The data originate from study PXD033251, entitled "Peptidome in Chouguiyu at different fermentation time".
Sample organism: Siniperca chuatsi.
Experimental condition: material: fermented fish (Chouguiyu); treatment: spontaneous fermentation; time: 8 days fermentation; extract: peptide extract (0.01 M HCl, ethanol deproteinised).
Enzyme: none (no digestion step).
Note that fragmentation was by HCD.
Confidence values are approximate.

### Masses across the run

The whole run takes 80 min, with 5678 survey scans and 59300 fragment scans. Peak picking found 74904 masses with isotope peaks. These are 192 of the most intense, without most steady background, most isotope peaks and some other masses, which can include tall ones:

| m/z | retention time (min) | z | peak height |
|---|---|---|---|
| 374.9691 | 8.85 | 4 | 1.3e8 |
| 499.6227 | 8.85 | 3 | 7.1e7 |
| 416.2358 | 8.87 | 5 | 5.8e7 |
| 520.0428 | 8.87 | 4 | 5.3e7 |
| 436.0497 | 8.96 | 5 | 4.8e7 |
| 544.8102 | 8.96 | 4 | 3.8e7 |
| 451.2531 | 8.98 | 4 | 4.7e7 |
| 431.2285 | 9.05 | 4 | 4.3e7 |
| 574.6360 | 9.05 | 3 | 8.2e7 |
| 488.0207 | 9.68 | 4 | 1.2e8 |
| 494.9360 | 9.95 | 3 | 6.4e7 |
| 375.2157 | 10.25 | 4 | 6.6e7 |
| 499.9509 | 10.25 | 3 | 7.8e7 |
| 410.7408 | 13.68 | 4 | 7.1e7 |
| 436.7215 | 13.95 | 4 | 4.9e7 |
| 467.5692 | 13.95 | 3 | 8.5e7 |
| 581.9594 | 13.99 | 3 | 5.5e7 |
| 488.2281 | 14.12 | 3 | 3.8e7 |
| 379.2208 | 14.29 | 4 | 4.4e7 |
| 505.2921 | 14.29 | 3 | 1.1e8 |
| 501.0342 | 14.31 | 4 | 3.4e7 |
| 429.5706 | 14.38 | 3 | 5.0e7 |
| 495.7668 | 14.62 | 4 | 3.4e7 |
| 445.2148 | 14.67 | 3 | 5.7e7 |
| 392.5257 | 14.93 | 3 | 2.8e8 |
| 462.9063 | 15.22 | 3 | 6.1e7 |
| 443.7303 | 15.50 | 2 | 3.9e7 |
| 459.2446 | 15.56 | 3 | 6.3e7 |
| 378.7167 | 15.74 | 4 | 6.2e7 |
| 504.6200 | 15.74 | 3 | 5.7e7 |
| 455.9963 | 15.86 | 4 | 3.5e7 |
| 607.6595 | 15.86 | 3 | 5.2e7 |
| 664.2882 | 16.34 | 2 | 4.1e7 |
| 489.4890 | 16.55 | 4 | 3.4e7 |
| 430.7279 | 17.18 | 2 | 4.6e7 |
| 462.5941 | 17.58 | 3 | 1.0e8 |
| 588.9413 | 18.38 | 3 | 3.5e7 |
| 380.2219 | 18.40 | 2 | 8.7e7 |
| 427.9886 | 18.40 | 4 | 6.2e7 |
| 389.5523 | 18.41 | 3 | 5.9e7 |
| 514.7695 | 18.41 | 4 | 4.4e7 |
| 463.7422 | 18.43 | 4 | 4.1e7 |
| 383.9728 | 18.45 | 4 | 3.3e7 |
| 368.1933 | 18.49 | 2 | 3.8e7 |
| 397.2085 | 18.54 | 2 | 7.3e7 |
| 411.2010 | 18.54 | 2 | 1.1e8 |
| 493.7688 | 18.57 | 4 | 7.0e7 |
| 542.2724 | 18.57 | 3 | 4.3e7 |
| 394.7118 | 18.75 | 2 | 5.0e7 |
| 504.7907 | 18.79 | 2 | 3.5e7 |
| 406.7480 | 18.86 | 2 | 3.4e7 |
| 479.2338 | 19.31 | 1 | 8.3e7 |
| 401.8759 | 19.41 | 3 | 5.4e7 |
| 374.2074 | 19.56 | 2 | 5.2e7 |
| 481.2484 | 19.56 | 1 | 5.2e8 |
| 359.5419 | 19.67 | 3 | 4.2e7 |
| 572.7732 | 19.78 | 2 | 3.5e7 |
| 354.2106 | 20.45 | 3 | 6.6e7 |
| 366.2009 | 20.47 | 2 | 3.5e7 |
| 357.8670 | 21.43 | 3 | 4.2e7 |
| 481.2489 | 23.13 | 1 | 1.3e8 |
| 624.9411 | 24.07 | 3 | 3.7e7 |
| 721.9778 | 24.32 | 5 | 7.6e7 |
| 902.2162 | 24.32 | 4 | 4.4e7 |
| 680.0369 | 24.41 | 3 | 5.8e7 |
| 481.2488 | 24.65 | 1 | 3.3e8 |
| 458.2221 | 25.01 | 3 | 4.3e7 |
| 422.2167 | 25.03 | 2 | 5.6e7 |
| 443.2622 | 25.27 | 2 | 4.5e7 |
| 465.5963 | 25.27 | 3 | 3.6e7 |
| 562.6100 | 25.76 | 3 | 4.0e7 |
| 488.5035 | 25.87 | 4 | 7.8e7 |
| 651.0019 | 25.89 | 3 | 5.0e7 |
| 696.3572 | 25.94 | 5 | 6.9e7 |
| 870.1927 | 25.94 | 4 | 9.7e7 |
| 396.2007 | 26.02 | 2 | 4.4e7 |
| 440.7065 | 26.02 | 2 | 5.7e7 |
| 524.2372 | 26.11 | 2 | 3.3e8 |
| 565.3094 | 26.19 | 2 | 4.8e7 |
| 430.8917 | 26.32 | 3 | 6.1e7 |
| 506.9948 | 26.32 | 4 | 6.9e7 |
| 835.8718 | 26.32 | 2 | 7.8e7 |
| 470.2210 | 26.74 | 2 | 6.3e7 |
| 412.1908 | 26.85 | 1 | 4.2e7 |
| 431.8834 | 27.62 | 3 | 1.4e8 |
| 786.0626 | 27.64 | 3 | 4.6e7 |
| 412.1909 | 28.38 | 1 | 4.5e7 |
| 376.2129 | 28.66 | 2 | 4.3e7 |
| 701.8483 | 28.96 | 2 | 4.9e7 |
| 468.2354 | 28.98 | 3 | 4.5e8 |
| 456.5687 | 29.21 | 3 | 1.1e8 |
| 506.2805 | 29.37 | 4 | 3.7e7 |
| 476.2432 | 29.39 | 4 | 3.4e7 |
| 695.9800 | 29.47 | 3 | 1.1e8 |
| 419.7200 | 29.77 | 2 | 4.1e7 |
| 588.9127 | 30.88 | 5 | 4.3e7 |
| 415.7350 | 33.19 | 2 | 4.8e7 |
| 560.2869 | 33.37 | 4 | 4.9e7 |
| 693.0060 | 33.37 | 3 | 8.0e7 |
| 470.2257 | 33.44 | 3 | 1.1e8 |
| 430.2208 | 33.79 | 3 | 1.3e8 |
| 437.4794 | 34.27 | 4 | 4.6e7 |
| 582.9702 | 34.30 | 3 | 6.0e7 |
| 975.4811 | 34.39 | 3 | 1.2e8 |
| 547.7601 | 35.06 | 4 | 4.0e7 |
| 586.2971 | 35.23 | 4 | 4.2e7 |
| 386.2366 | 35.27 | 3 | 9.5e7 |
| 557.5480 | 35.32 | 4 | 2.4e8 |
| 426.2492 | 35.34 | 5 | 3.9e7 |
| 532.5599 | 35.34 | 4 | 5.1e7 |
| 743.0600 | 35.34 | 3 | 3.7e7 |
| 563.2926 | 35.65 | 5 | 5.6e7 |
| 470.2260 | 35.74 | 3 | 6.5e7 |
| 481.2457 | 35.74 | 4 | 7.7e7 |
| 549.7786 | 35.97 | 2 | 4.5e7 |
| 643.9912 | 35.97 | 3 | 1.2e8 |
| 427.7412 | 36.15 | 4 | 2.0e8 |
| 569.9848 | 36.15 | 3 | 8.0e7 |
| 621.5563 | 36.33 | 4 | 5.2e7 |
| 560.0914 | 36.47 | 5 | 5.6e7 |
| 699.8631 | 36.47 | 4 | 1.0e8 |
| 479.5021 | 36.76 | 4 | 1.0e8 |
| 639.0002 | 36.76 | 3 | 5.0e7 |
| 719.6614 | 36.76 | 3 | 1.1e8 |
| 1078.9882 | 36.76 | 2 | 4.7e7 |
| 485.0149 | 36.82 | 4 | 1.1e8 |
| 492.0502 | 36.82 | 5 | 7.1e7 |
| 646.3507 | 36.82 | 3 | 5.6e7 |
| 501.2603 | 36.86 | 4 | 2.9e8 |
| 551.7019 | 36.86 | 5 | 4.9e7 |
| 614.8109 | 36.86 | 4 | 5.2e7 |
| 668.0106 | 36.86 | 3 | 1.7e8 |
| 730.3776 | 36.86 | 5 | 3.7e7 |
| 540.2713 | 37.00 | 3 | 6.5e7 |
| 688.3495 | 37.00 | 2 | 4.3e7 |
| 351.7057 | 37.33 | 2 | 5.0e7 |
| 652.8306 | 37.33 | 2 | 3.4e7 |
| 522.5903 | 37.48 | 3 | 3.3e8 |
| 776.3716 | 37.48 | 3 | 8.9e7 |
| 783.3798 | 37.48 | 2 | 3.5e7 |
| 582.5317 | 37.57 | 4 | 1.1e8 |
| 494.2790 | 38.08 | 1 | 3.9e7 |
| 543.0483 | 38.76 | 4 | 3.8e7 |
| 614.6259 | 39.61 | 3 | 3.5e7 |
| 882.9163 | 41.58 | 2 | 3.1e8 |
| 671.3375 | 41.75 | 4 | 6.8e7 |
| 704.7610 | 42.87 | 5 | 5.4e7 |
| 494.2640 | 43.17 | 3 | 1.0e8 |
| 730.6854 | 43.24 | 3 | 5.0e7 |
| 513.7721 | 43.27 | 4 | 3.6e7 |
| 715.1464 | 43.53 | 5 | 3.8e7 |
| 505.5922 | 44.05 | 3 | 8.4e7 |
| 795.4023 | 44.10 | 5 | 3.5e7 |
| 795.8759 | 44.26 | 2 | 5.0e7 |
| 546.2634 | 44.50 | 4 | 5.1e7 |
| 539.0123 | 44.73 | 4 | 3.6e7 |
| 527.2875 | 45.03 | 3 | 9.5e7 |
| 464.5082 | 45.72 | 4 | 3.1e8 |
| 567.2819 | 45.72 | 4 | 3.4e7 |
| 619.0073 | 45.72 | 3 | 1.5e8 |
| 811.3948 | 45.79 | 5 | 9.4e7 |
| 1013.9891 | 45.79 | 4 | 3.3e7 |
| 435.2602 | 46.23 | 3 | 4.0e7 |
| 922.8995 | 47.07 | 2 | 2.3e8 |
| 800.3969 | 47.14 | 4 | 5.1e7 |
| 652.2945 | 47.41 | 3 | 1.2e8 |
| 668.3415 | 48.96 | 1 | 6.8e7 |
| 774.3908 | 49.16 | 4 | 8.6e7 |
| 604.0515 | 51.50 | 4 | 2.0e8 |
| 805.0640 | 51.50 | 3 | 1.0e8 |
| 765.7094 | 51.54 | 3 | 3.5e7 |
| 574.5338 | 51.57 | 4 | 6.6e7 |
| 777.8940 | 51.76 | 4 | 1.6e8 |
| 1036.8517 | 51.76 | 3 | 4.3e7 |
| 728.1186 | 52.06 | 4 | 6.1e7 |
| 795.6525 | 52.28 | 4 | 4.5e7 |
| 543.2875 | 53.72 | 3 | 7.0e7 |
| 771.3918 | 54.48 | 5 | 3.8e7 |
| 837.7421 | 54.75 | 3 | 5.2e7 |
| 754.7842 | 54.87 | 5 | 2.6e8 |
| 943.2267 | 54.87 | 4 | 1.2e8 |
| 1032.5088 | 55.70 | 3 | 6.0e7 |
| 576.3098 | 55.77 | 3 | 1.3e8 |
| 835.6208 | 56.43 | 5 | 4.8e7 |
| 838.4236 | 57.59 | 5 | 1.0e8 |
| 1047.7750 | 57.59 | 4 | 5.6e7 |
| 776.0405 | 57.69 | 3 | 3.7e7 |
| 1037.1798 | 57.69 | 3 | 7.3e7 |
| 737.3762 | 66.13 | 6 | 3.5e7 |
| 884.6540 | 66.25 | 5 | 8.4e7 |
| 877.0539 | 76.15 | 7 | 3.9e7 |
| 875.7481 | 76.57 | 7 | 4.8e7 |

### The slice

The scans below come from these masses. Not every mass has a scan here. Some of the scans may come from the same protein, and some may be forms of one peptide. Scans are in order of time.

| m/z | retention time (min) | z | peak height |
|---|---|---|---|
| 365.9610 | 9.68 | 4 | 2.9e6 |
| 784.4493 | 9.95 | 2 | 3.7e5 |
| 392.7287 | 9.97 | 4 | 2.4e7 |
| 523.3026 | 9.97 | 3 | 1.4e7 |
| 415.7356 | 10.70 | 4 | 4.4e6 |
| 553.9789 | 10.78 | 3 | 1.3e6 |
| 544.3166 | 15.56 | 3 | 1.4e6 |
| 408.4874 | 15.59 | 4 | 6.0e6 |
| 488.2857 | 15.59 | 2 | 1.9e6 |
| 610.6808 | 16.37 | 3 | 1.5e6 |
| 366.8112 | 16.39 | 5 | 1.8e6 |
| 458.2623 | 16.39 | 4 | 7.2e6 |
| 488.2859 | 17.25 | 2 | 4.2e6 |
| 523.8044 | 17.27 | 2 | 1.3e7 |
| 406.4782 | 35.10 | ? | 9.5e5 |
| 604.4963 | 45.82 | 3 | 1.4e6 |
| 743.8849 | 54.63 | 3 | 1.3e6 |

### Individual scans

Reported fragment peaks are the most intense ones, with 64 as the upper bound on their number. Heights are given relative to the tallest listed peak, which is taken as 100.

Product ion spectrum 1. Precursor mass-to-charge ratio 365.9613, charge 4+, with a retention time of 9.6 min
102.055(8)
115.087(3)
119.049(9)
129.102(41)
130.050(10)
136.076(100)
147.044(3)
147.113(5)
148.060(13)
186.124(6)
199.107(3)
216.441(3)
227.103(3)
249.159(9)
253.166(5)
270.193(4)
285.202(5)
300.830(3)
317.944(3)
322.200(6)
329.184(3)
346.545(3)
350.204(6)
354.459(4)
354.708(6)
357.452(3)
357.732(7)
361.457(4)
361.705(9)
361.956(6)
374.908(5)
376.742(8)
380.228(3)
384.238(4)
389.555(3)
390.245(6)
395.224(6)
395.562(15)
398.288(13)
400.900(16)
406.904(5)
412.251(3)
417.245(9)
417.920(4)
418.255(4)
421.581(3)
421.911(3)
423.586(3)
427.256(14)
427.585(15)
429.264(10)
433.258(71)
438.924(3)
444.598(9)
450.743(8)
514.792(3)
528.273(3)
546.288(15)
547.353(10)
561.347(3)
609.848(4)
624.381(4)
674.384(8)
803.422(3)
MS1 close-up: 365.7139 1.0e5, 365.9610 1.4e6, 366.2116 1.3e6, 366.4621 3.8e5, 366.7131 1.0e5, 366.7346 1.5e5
Ion assignments:
148.060,y1 +E
417.245,y3 +RI
546.288,y4 +E
674.384,y5 +K
803.422,y6 +E
450.743,y7^2+ +P
300.830,y7^3+
514.792,y8^2+ +K
395.562,y9^3+ +R
433.258,b3 +YLR
561.347,b4 +K
400.900,b9^3+
130.050,y1-18
528.273,y4-18
329.184,y5-17^2+
249.159,a2
361.457,prec-18^4+
361.705,prec-17^4+
199.107,internal-PE-28
227.103,internal-PE
270.193,internal-LR
285.202,internal-RK
398.288,internal-LRK
102.055,E immonium
136.076,Y immonium
361.956,prec-17^4+ M+1
Best hit: YLRKPEKERIE
Estimated confidence: very strong
From: Fast skeletal muscle myosin heavy chain isoform 3 (G0YU50, Siniperca chuatsi)

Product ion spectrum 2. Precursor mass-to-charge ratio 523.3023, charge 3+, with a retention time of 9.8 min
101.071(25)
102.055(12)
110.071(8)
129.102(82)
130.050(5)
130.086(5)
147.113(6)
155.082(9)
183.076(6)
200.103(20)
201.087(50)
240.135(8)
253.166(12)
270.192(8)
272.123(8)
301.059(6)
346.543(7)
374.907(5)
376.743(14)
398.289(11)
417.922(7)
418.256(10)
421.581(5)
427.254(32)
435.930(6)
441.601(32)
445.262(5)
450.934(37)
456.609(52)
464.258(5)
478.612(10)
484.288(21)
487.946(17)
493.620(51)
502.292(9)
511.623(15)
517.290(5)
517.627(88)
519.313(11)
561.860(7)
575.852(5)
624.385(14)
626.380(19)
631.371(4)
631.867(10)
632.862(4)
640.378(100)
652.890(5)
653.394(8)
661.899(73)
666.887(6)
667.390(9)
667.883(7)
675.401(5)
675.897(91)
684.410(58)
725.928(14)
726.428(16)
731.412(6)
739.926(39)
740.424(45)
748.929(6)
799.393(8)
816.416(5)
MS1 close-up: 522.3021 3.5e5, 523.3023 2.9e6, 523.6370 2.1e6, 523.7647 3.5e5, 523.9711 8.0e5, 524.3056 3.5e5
Ion assignments:
816.416,y7
270.192,b2 +LR
398.289,b3 +K
624.385,b5 +PE
376.743,b6^2+ +K
519.313,b8^2+ +ER
575.852,b9^2+ +I
640.378,b10^2+ +E
675.897,b11^2+ +A
739.926,b12^2+ +Q
200.103,y2-18
201.087,y2-17
272.123,y3-17
799.393,y7-17
253.166,b2-17
631.371,b10-18^2+
631.867,b10-17^2+
666.887,b11-18^2+
667.390,b11-17^2+
731.412,b12-17^2+
517.627,prec-17^3+
101.071,Q immonium
102.055,E immonium
740.424,b12^2+ M+1
Best hit: LRKPEKERIEAQA
Estimated confidence: very strong
From: Fast skeletal muscle myosin heavy chain isoform 3 (G0YU50, Siniperca chuatsi)

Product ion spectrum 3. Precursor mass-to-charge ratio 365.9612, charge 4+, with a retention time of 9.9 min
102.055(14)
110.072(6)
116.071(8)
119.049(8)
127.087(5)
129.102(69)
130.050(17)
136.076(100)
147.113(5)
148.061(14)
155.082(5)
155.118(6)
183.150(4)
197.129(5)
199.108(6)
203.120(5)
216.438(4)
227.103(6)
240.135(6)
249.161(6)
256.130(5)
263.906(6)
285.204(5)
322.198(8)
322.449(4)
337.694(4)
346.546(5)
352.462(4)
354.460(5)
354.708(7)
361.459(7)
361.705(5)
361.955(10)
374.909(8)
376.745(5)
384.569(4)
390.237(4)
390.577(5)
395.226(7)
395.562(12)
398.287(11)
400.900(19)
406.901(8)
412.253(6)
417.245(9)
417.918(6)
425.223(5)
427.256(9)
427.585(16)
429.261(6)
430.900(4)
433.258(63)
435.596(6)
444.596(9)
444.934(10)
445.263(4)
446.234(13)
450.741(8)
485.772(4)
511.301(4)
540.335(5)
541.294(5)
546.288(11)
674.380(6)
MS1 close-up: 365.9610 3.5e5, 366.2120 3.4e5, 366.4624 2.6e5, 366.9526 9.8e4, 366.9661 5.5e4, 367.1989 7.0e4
Same precursor as scan 1 and at about the same time. The peaks in common include scan 1's b3, b9^3+, y1, y3, y4, y5, y7^2+ and y9^3+.
Ion assignments:
148.061,y1 +E
417.245,y3 +RI
546.288,y4 +E
674.380,y5 +K
337.694,y5^2+
450.741,y7^2+ +PE
395.562,y9^3+ +RK
433.258,b3 +YLR
400.900,b9^3+
130.050,y1-18
249.161,a2
361.459,prec-18^4+
361.705,prec-17^4+
199.108,internal-PE-28
227.103,internal-PE
285.204,internal-RK
398.287,internal-LRK
511.301,internal-RKPE
102.055,E immonium
136.076,Y immonium
Best hit: YLRKPEKERIE
Estimated confidence: very strong
From: Fast skeletal muscle myosin heavy chain isoform 3 (G0YU50, Siniperca chuatsi)

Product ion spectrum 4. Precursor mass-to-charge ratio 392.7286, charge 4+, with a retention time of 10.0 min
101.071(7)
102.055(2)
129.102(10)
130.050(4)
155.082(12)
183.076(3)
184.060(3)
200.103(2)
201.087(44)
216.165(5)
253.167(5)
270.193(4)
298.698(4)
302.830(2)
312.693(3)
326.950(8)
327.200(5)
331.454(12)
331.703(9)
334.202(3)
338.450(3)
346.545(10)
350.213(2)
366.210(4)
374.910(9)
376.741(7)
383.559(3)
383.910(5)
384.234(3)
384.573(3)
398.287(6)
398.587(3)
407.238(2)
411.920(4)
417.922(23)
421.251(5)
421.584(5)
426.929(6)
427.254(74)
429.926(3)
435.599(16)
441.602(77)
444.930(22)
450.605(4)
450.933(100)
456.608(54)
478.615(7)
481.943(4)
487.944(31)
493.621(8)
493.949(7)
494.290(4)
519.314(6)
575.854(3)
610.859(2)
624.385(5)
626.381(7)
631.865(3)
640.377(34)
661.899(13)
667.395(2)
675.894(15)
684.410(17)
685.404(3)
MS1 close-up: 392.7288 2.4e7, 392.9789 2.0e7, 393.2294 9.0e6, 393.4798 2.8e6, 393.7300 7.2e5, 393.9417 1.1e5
Same neutral mass as scan 2, in a different charge state and at about the same time. Shared peaks include that scan's b2, b3, b5, b6^2+, b8^2+, b9^2+, b10^2+ and b11^2+.
Ion assignments:
270.193,b2 +LR
398.287,b3 +K
624.385,b5 +PE
312.693,b5^2+
376.741,b6^2+ +K
519.314,b8^2+ +ER
346.545,b8^3+
575.854,b9^2+ +I
384.234,b9^3+
640.377,b10^2+ +E
427.254,b10^3+
675.894,b11^2+ +A
450.933,b11^3+
493.621,b12^3+ +Q
200.103,y2-18
201.087,y2-17
253.167,b2-17
631.865,b10-17^2+
101.071,Q immonium
102.055,E immonium
Best hit: LRKPEKERIEAQA
Estimated confidence: very strong
From: Fast skeletal muscle myosin heavy chain isoform 3 (G0YU50, Siniperca chuatsi)

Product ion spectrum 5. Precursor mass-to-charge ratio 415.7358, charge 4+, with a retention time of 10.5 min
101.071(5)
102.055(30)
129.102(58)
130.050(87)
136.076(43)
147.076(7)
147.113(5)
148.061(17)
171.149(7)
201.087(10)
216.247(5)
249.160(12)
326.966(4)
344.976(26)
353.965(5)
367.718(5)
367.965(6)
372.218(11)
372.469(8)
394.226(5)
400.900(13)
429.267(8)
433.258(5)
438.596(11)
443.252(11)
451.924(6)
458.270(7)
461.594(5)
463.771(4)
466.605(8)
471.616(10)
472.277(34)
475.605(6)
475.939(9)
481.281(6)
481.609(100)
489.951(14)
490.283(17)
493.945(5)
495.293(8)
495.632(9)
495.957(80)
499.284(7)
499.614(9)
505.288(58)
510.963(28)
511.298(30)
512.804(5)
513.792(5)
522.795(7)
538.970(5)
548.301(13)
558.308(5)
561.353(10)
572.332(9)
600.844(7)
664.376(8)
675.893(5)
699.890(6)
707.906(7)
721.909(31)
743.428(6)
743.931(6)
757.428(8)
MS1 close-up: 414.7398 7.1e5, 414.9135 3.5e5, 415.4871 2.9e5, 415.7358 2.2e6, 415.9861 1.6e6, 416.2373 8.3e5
Relative to scan 1, the neutral mass is about 199.10 Da heavier. Shared peaks include that scan's b3, b4 and b9^3+.
Ion assignments:
147.076,y1 +Q
433.258,b3 +YLR
561.353,b4 +K
394.226,b6^2+ +PE
458.270,b7^2+ +K
522.795,b8^2+ +E
600.844,b9^2+ +R
400.900,b9^3+
438.596,b10^3+ +I
721.909,b11^2+ +E
481.609,b11^3+
757.428,b12^2+ +A
505.288,b12^3+
130.050,y1-17
201.087,y2-17
513.792,b8-18^2+
249.160,a2
511.298,internal-RKPE
101.071,Q immonium
102.055,E immonium
136.076,Y immonium
Best hit: YLRKPEKERIEAQ
Estimated confidence: very strong
From: Fast skeletal muscle myosin heavy chain isoform 3 (G0YU50, Siniperca chuatsi)

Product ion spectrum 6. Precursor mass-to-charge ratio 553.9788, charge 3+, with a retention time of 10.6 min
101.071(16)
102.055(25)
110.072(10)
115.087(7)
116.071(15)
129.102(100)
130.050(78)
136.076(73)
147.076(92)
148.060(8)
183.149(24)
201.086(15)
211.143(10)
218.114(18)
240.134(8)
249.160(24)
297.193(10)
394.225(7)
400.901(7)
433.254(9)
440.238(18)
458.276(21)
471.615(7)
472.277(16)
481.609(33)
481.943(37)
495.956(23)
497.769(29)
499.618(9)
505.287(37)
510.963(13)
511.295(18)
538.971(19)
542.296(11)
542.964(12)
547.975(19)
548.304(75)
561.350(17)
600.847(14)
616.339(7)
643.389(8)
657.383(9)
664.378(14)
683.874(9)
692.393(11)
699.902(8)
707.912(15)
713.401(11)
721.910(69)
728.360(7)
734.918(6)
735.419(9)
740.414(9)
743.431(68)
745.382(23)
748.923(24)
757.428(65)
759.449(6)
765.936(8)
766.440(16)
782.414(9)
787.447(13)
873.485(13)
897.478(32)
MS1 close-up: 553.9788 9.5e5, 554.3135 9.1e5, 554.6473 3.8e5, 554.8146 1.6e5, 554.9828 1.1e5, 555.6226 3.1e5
Same neutral mass as scan 5, in a different charge state and at about the same time. The peaks in common include that scan's b3, b4, b6^2+, b7^2+, b9^2+, b11^2+, b12^2+ and y1.
Ion assignments:
147.076,y1 +Q
218.114,y2 +A
616.339,y5 +RIE
745.382,y6 +E
873.485,y7 +K
692.393,y11^2+
748.923,y12^2+ +L
433.254,b3 +YLR
561.350,b4 +K
787.447,b6 +PE
394.225,b6^2+
458.276,b7^2+ +K
600.847,b9^2+ +ER
657.383,b10^2+ +I
721.910,b11^2+ +E
757.428,b12^2+ +A
130.050,y1-17
201.086,y2-17
728.360,y6-17
683.874,y11-17^2+
740.414,y12-17^2+
713.401,b11-17^2+
249.160,a2
759.449,a6
547.975,prec-18^3+
548.304,prec-17^3+
511.295,internal-RKPE
101.071,Q immonium
102.055,E immonium
136.076,Y immonium
Best hit: YLRKPEKERIEAQ
Estimated confidence: very strong
From: Fast skeletal muscle myosin heavy chain isoform 3 (G0YU50, Siniperca chuatsi)

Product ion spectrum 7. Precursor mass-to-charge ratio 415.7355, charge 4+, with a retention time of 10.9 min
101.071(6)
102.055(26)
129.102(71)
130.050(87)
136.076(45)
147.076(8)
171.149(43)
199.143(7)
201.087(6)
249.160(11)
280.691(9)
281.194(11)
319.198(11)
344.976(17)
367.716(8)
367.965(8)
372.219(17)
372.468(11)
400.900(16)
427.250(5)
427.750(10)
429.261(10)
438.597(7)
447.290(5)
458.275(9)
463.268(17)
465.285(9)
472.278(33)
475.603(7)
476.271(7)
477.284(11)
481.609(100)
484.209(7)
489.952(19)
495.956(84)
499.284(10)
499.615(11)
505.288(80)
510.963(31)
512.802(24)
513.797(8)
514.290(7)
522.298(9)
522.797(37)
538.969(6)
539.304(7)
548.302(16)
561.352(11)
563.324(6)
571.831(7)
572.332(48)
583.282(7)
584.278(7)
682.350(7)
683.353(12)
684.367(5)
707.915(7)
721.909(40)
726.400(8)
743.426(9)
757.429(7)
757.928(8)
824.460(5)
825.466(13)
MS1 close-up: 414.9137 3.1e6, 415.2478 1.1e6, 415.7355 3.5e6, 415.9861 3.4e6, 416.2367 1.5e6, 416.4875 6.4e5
Same precursor as scan 5 and at about the same time. Recurring here: scan 5's b8^2+, b9^3+, b10^3+, b11^2+, b11^3+, b12^2+, b12^3+ and y1.
Ion assignments:
147.076,y1 +Q
561.352,b4
458.275,b7^2+ +PEK
522.797,b8^2+ +E
400.900,b9^3+ +R
438.597,b10^3+ +I
721.909,b11^2+ +E
481.609,b11^3+
757.429,b12^2+ +A
505.288,b12^3+
130.050,y1-17
201.087,y2-17
249.160,a2
101.071,Q immonium
102.055,E immonium
136.076,Y immonium
757.928,b12^2+ M+1
Best hit: YLRKPEKERIEAQ
Estimated confidence: very strong
From: Fast skeletal muscle myosin heavy chain isoform 3 (G0YU50, Siniperca chuatsi)

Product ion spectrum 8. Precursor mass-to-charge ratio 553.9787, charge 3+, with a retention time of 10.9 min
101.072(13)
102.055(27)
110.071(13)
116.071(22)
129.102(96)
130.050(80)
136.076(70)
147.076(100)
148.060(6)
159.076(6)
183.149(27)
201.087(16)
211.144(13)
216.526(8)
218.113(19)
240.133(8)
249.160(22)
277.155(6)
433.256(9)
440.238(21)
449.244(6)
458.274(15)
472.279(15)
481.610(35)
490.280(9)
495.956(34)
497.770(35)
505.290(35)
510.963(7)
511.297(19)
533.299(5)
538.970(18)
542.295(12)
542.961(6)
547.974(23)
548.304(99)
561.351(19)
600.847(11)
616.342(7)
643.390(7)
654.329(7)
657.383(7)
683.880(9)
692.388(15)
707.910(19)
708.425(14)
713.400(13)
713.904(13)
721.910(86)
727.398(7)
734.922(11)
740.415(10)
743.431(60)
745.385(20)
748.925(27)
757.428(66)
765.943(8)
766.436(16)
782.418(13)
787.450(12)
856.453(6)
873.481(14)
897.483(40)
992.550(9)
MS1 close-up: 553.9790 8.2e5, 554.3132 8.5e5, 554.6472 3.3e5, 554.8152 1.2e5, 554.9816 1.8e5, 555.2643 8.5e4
The same neutral mass as scan 5, in a different charge state and at about the same time. Shared peaks include that scan's b3, b4, b7^2+, b9^2+, b11^2+, b12^2+ and y1.
Ion assignments:
147.076,y1 +Q
218.113,y2 +A
616.342,y5 +RIE
745.385,y6 +E
873.481,y7 +K
692.388,y11^2+
748.925,y12^2+ +L
277.155,b2 +YL
433.256,b3 +R
561.351,b4 +K
787.450,b6 +PE
458.274,b7^2+ +K
600.847,b9^2+ +ER
657.383,b10^2+ +I
721.910,b11^2+ +E
757.428,b12^2+ +A
130.050,y1-17
201.087,y2-17
856.453,y7-17
683.880,y11-17^2+
740.415,y12-17^2+
713.400,b11-17^2+
249.160,a2
547.974,prec-18^3+
548.304,prec-17^3+
511.297,internal-RKPE
101.072,Q immonium
102.055,E immonium
136.076,Y immonium
713.904,b11-17^2+ M+1
Best hit: YLRKPEKERIEAQ
Estimated confidence: very strong
From: Fast skeletal muscle myosin heavy chain isoform 3 (G0YU50, Siniperca chuatsi)

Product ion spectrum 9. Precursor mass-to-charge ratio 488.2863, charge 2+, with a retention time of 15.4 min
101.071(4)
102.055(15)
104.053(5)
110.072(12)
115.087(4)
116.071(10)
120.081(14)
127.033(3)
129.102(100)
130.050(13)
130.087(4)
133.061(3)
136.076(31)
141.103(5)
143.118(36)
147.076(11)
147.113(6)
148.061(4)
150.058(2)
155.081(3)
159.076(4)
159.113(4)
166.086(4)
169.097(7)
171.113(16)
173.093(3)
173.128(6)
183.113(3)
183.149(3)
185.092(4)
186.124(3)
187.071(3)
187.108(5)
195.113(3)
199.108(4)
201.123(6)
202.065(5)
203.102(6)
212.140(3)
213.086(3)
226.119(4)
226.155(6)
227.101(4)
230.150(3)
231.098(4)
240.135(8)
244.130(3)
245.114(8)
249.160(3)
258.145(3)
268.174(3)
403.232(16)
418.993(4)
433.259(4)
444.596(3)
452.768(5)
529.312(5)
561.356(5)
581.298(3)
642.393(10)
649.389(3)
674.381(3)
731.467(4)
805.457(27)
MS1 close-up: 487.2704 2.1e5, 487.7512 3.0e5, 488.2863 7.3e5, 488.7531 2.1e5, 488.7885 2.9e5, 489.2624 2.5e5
Ion assignments:
148.061,y1 +E
245.114,y2 +P
529.312,y4 +RK
642.393,y5 +L
805.457,y6 +Y
403.232,y6^2+
452.768,y7^2+ +V
171.113,b2 +AV
130.050,y1-18
227.101,y2-18
143.118,a2
433.259,internal-YLR
561.356,internal-YLRK
102.055,E immonium
136.076,Y immonium
Best hit: AVYLRKPE
Estimated confidence: very strong
From: Fast skeletal muscle myosin heavy chain isoform 3 (G0YU50, Siniperca chuatsi)

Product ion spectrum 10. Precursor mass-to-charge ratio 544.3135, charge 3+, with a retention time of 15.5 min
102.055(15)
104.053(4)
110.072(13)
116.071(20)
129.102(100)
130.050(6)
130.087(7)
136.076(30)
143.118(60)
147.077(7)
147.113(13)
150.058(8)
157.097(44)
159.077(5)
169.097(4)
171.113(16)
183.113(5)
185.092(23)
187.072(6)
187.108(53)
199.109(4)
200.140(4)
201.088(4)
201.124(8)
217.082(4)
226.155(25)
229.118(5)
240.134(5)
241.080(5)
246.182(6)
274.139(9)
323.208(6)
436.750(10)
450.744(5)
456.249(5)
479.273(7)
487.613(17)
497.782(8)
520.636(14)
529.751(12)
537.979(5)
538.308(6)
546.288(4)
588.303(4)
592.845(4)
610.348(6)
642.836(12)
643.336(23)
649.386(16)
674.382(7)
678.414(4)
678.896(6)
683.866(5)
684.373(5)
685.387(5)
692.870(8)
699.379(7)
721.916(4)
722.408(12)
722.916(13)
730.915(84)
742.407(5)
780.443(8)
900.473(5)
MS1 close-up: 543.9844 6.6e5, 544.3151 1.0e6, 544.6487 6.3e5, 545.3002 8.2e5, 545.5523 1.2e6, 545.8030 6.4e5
Against scan 1, this peptide measures about 170.10 Da heavier. Recurring here: scan 1's y4, y5 and y7^2+.
Ion assignments:
546.288,y4
674.382,y5 +K
900.473,y7 +PE
450.744,y7^2+
592.845,y9^2+ +RK
649.386,y10^2+ +L
730.915,y11^2+ +Y
487.613,y11^3+
780.443,y12^2+ +V
520.636,y12^3+
171.113,b2 +AV
479.273,b8^2+
130.050,y1-18
721.916,y11-18^2+
722.408,y11-17^2+
143.118,a2
538.308,prec-18^3+
102.055,E immonium
136.076,Y immonium
722.916,y11-17^2+ M+1
Best hit: AVYLRKPEKERIE
Estimated confidence: very strong
From: Fast skeletal muscle myosin heavy chain isoform 3 (G0YU50, Siniperca chuatsi)

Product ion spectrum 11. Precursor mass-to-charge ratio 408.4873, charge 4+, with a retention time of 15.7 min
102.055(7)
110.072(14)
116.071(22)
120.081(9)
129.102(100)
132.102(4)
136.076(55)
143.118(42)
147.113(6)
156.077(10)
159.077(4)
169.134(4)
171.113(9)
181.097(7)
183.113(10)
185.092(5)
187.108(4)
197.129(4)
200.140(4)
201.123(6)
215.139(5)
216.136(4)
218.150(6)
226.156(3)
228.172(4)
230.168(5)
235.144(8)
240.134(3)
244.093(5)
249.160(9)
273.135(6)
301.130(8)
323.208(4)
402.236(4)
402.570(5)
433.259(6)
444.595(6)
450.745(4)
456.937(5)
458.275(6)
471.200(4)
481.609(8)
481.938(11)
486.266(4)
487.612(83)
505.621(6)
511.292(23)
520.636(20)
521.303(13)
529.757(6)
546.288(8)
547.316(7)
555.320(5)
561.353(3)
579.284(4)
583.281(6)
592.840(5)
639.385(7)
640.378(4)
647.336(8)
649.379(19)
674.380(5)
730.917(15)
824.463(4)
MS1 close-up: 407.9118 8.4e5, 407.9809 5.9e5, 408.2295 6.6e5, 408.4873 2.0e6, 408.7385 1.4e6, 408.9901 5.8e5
The same neutral mass as scan 10, at another charge and at about the same time. Recurring here: scan 10's y4, y5, y7^2+, y9^2+, y10^2+, y11^2+, y11^3+ and y12^3+.
Ion assignments:
546.288,y4
674.380,y5 +K
450.745,y7^2+ +PE
592.840,y9^2+ +RK
649.379,y10^2+ +L
433.259,y10^3+
730.917,y11^2+ +Y
487.612,y11^3+
520.636,y12^3+ +V
171.113,b2 +AV
640.378,y10-18^2+
143.118,a2
561.353,internal-YLRK
102.055,E immonium
136.076,Y immonium
Best hit: AVYLRKPEKERIE
Estimated confidence: very strong
From: Fast skeletal muscle myosin heavy chain isoform 3 (G0YU50, Siniperca chuatsi)

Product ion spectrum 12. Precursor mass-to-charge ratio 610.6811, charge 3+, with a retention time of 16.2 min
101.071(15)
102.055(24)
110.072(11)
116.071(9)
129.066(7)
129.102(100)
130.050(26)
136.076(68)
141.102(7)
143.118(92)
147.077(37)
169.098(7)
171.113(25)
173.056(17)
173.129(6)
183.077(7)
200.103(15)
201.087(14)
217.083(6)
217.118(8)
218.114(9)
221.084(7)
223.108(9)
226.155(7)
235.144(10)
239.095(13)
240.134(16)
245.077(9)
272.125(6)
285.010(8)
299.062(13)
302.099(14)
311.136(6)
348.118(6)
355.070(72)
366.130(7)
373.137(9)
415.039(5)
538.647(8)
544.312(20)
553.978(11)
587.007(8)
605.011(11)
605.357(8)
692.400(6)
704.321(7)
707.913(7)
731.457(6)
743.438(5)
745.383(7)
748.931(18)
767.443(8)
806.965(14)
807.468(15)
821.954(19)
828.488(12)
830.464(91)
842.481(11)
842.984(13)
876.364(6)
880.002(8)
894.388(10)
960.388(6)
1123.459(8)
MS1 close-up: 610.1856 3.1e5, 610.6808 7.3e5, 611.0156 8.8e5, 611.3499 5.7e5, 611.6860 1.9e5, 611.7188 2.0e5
Relative to scan 6, this peptide measures about 170.11 Da heavier. Recurring here: that scan's y1, y2, y6 and y12^2+. Shifted by that mass, divided by the ion's charge: scan 6's b4 to 731.457 (b6 here), b11^2+ to 806.965 (b13^2+ here), b12^2+ to 842.481 (b14^2+ here).
Ion assignments:
147.077,y1 +Q
218.114,y2 +A
745.383,y6
748.931,y12^2+
830.464,y13^2+ +Y
553.978,y13^3+
880.002,y14^2+ +V
171.113,b2 +AV
731.457,b6
806.965,b13^2+
842.481,b14^2+ +A
129.066,y1-18
130.050,y1-17
200.103,y2-18
201.087,y2-17
821.954,y13-17^2+
143.118,a2
226.155,internal-KP
101.071,Q immonium
102.055,E immonium
136.076,Y immonium
807.468,b13^2+ M+1
842.984,b14^2+ M+1
Best hit: AVYLRKPEKERIEAQ
Estimated confidence: very strong
From: Fast skeletal muscle myosin heavy chain isoform 3 (G0YU50, Siniperca chuatsi)

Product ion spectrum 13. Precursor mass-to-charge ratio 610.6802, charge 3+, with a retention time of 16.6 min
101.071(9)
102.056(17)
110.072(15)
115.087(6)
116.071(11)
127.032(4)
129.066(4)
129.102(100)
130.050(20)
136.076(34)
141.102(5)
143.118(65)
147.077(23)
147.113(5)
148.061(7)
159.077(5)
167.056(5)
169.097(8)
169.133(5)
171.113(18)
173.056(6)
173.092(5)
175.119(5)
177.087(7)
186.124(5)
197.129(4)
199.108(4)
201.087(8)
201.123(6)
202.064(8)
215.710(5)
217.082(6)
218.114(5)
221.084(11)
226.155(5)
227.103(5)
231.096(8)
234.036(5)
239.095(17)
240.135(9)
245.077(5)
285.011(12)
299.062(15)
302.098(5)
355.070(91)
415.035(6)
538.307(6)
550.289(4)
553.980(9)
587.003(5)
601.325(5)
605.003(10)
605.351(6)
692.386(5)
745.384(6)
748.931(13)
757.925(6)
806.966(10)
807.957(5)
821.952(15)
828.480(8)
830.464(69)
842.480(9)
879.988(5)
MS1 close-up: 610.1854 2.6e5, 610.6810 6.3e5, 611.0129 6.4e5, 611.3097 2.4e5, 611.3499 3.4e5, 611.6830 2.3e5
The same precursor as scan 12 and at about the same time. The peaks in common include that scan's b13^2+, b14^2+, y1, y2, y6, y12^2+, y13^2+ and y13^3+.
Ion assignments:
147.077,y1 +Q
218.114,y2 +A
745.384,y6
550.289,y9^2+ +PEK
692.386,y11^2+ +RK
748.931,y12^2+ +L
830.464,y13^2+ +Y
553.980,y13^3+
587.003,y14^3+ +V
171.113,b2 +AV
806.966,b13^2+
842.480,b14^2+ +A
129.066,y1-18
130.050,y1-17
201.087,y2-17
821.952,y13-17^2+
143.118,a2
605.003,prec-17^3+
101.071,Q immonium
102.056,E immonium
136.076,Y immonium
Best hit: AVYLRKPEKERIEAQ
Estimated confidence: very strong
From: Fast skeletal muscle myosin heavy chain isoform 3 (G0YU50, Siniperca chuatsi)

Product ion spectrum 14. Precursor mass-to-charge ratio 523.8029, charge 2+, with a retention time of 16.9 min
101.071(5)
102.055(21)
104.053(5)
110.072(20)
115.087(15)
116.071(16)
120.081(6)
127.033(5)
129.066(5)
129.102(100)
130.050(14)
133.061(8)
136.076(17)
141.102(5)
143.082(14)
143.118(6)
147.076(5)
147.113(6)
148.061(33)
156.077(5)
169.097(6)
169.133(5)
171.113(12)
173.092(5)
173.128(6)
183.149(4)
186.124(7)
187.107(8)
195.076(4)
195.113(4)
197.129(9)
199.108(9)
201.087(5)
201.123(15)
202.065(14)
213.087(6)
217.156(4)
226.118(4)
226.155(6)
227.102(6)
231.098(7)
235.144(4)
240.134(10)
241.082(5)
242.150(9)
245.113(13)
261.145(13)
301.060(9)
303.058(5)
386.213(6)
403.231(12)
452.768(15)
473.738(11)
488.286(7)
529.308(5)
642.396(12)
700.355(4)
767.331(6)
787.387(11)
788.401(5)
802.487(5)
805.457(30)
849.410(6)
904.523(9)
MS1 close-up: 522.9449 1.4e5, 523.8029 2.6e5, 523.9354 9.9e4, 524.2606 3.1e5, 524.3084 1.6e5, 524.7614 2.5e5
Relative to scan 9, the neutral mass is about 71.03 Da heavier. Recurring here: scan 9's y1, y2, y4, y5, y6, y6^2+ and y7^2+. Shifted by that mass: that scan's b2 to 242.150 (b3 here).
Ion assignments:
148.061,y1 +E
245.113,y2 +P
529.308,y4 +RK
642.396,y5 +L
805.457,y6 +Y
403.231,y6^2+
904.523,y7 +V
452.768,y7^2+
488.286,y8^2+ +A
143.082,b2 +AA
242.150,b3 +V
802.487,b7
130.050,y1-18
227.102,y2-18
115.087,a2
102.055,E immonium
136.076,Y immonium
Best hit: AAVYLRKPE
Estimated confidence: very strong
From: Fast skeletal muscle myosin heavy chain isoform 3 (G0YU50, Siniperca chuatsi)

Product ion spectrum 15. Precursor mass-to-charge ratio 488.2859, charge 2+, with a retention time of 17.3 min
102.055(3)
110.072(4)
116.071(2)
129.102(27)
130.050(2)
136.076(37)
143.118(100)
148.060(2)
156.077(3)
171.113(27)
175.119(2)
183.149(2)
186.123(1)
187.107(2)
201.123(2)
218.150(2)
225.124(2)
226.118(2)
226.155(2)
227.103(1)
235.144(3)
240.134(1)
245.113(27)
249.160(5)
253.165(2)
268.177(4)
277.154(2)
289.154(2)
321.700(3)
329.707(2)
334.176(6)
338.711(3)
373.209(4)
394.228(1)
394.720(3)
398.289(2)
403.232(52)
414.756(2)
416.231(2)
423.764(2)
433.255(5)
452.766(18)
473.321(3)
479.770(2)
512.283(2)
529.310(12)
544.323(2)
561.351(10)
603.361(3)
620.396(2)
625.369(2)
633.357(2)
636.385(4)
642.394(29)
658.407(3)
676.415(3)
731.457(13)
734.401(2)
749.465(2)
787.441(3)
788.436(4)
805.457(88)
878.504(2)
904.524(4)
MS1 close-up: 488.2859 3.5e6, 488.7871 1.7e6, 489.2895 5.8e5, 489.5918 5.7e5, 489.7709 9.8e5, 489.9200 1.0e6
The same precursor as scan 9, but 2 min later. The peaks in common include that scan's b2, y1, y2, y4, y5, y6, y6^2+ and y7^2+.
Ion assignments:
148.060,y1 +E
245.113,y2 +P
373.209,y3 +K
529.310,y4 +R
642.394,y5 +L
321.700,y5^2+
805.457,y6 +Y
403.232,y6^2+
904.524,y7 +V
452.766,y7^2+
171.113,b2 +AV
334.176,b3 +Y
603.361,b5 +LR
731.457,b6 +K
414.756,b7^2+ +P
130.050,y1-18
227.103,y2-18
512.283,y4-17
625.369,y5-17
787.441,y6-18
788.436,y6-17
394.228,y6-18^2+
394.720,y6-17^2+
143.118,a2
479.770,prec-17^2+
226.155,internal-KP
249.160,internal-YL-28
277.154,internal-YL
398.289,internal-LRK
433.255,internal-YLR
561.351,internal-YLRK
102.055,E immonium
136.076,Y immonium
Best hit: AVYLRKPE
Estimated confidence: very strong
From: Fast skeletal muscle myosin heavy chain isoform 3 (G0YU50, Siniperca chuatsi)

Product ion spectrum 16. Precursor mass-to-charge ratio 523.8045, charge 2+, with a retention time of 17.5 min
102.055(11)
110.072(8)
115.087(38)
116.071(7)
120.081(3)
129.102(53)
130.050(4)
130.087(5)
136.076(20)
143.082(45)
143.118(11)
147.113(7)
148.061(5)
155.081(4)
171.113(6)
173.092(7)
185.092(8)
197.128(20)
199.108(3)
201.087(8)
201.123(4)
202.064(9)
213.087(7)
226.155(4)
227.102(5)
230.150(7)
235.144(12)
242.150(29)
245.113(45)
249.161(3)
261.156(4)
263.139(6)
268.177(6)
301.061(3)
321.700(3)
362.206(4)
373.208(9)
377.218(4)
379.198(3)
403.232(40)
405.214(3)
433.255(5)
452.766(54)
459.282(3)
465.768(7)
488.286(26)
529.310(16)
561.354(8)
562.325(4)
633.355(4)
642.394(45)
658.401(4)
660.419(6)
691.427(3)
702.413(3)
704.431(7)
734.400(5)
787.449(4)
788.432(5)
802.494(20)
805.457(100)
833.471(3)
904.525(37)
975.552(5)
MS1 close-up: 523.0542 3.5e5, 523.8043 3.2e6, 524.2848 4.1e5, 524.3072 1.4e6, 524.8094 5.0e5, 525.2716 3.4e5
Same precursor as scan 14. The peaks in common include scan 14's y2, y4, y5, y6, y6^2+, y7, y7^2+ and y8^2+.
Ion assignments:
148.061,y1 +E
245.113,y2 +P
373.208,y3 +K
529.310,y4 +R
642.394,y5 +L
321.700,y5^2+
805.457,y6 +Y
403.232,y6^2+
904.525,y7 +V
452.766,y7^2+
488.286,y8^2+ +A
143.082,b2 +AA
242.150,b3 +V
405.214,b4 +Y
802.494,b7 +LRK
130.050,y1-18
227.102,y2-18
787.449,y6-18
788.432,y6-17
115.087,a2
377.218,a4
143.118,internal-AV-28
171.113,internal-AV
226.155,internal-KP
235.144,internal-VY-28
263.139,internal-VY
433.255,internal-YLR
561.354,internal-YLRK
102.055,E immonium
136.076,Y immonium
Best hit: AAVYLRKPE
Estimated confidence: very strong
From: Fast skeletal muscle myosin heavy chain isoform 3 (G0YU50, Siniperca chuatsi)

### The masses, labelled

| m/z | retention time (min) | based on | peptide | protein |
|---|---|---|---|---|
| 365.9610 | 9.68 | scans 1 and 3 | YLRKPEKERIE | Fast skeletal muscle myosin heavy chain isoform 3 (G0YU50) |
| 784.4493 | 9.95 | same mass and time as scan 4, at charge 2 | LRKPEKERIEAQA | Fast skeletal muscle myosin heavy chain isoform 3 (G0YU50) |
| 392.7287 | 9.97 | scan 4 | LRKPEKERIEAQA | Fast skeletal muscle myosin heavy chain isoform 3 (G0YU50) |
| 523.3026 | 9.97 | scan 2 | LRKPEKERIEAQA | Fast skeletal muscle myosin heavy chain isoform 3 (G0YU50) |
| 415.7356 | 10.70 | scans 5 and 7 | YLRKPEKERIEAQ | Fast skeletal muscle myosin heavy chain isoform 3 (G0YU50) |
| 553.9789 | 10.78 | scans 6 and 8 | YLRKPEKERIEAQ | Fast skeletal muscle myosin heavy chain isoform 3 (G0YU50) |
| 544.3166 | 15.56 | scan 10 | AVYLRKPEKERIE | Fast skeletal muscle myosin heavy chain isoform 3 (G0YU50) |
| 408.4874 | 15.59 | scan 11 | AVYLRKPEKERIE | Fast skeletal muscle myosin heavy chain isoform 3 (G0YU50) |
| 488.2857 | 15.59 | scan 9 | AVYLRKPE | Fast skeletal muscle myosin heavy chain isoform 3 (G0YU50) |
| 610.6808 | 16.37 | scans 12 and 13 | AVYLRKPEKERIEAQ | Fast skeletal muscle myosin heavy chain isoform 3 (G0YU50) |
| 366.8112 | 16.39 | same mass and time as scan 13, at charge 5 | AVYLRKPEKERIEAQ | Fast skeletal muscle myosin heavy chain isoform 3 (G0YU50) |
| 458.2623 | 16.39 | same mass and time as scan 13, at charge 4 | AVYLRKPEKERIEAQ | Fast skeletal muscle myosin heavy chain isoform 3 (G0YU50) |
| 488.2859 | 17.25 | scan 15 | AVYLRKPE | Fast skeletal muscle myosin heavy chain isoform 3 (G0YU50) |
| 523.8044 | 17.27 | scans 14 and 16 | AAVYLRKPE | Fast skeletal muscle myosin heavy chain isoform 3 (G0YU50) |
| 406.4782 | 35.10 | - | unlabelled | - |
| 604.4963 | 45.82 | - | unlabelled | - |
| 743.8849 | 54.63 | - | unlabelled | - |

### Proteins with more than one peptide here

- Scans 1, 2, 3, 4, 5, 6, 7, 8, 9, 10, 11, 12, 13, 14, 15 and 16: 7 peptides of Fast skeletal muscle myosin heavy chain isoform 3 (G0YU50, Siniperca chuatsi). These scans cover residues 13-29 of its 1937 residues.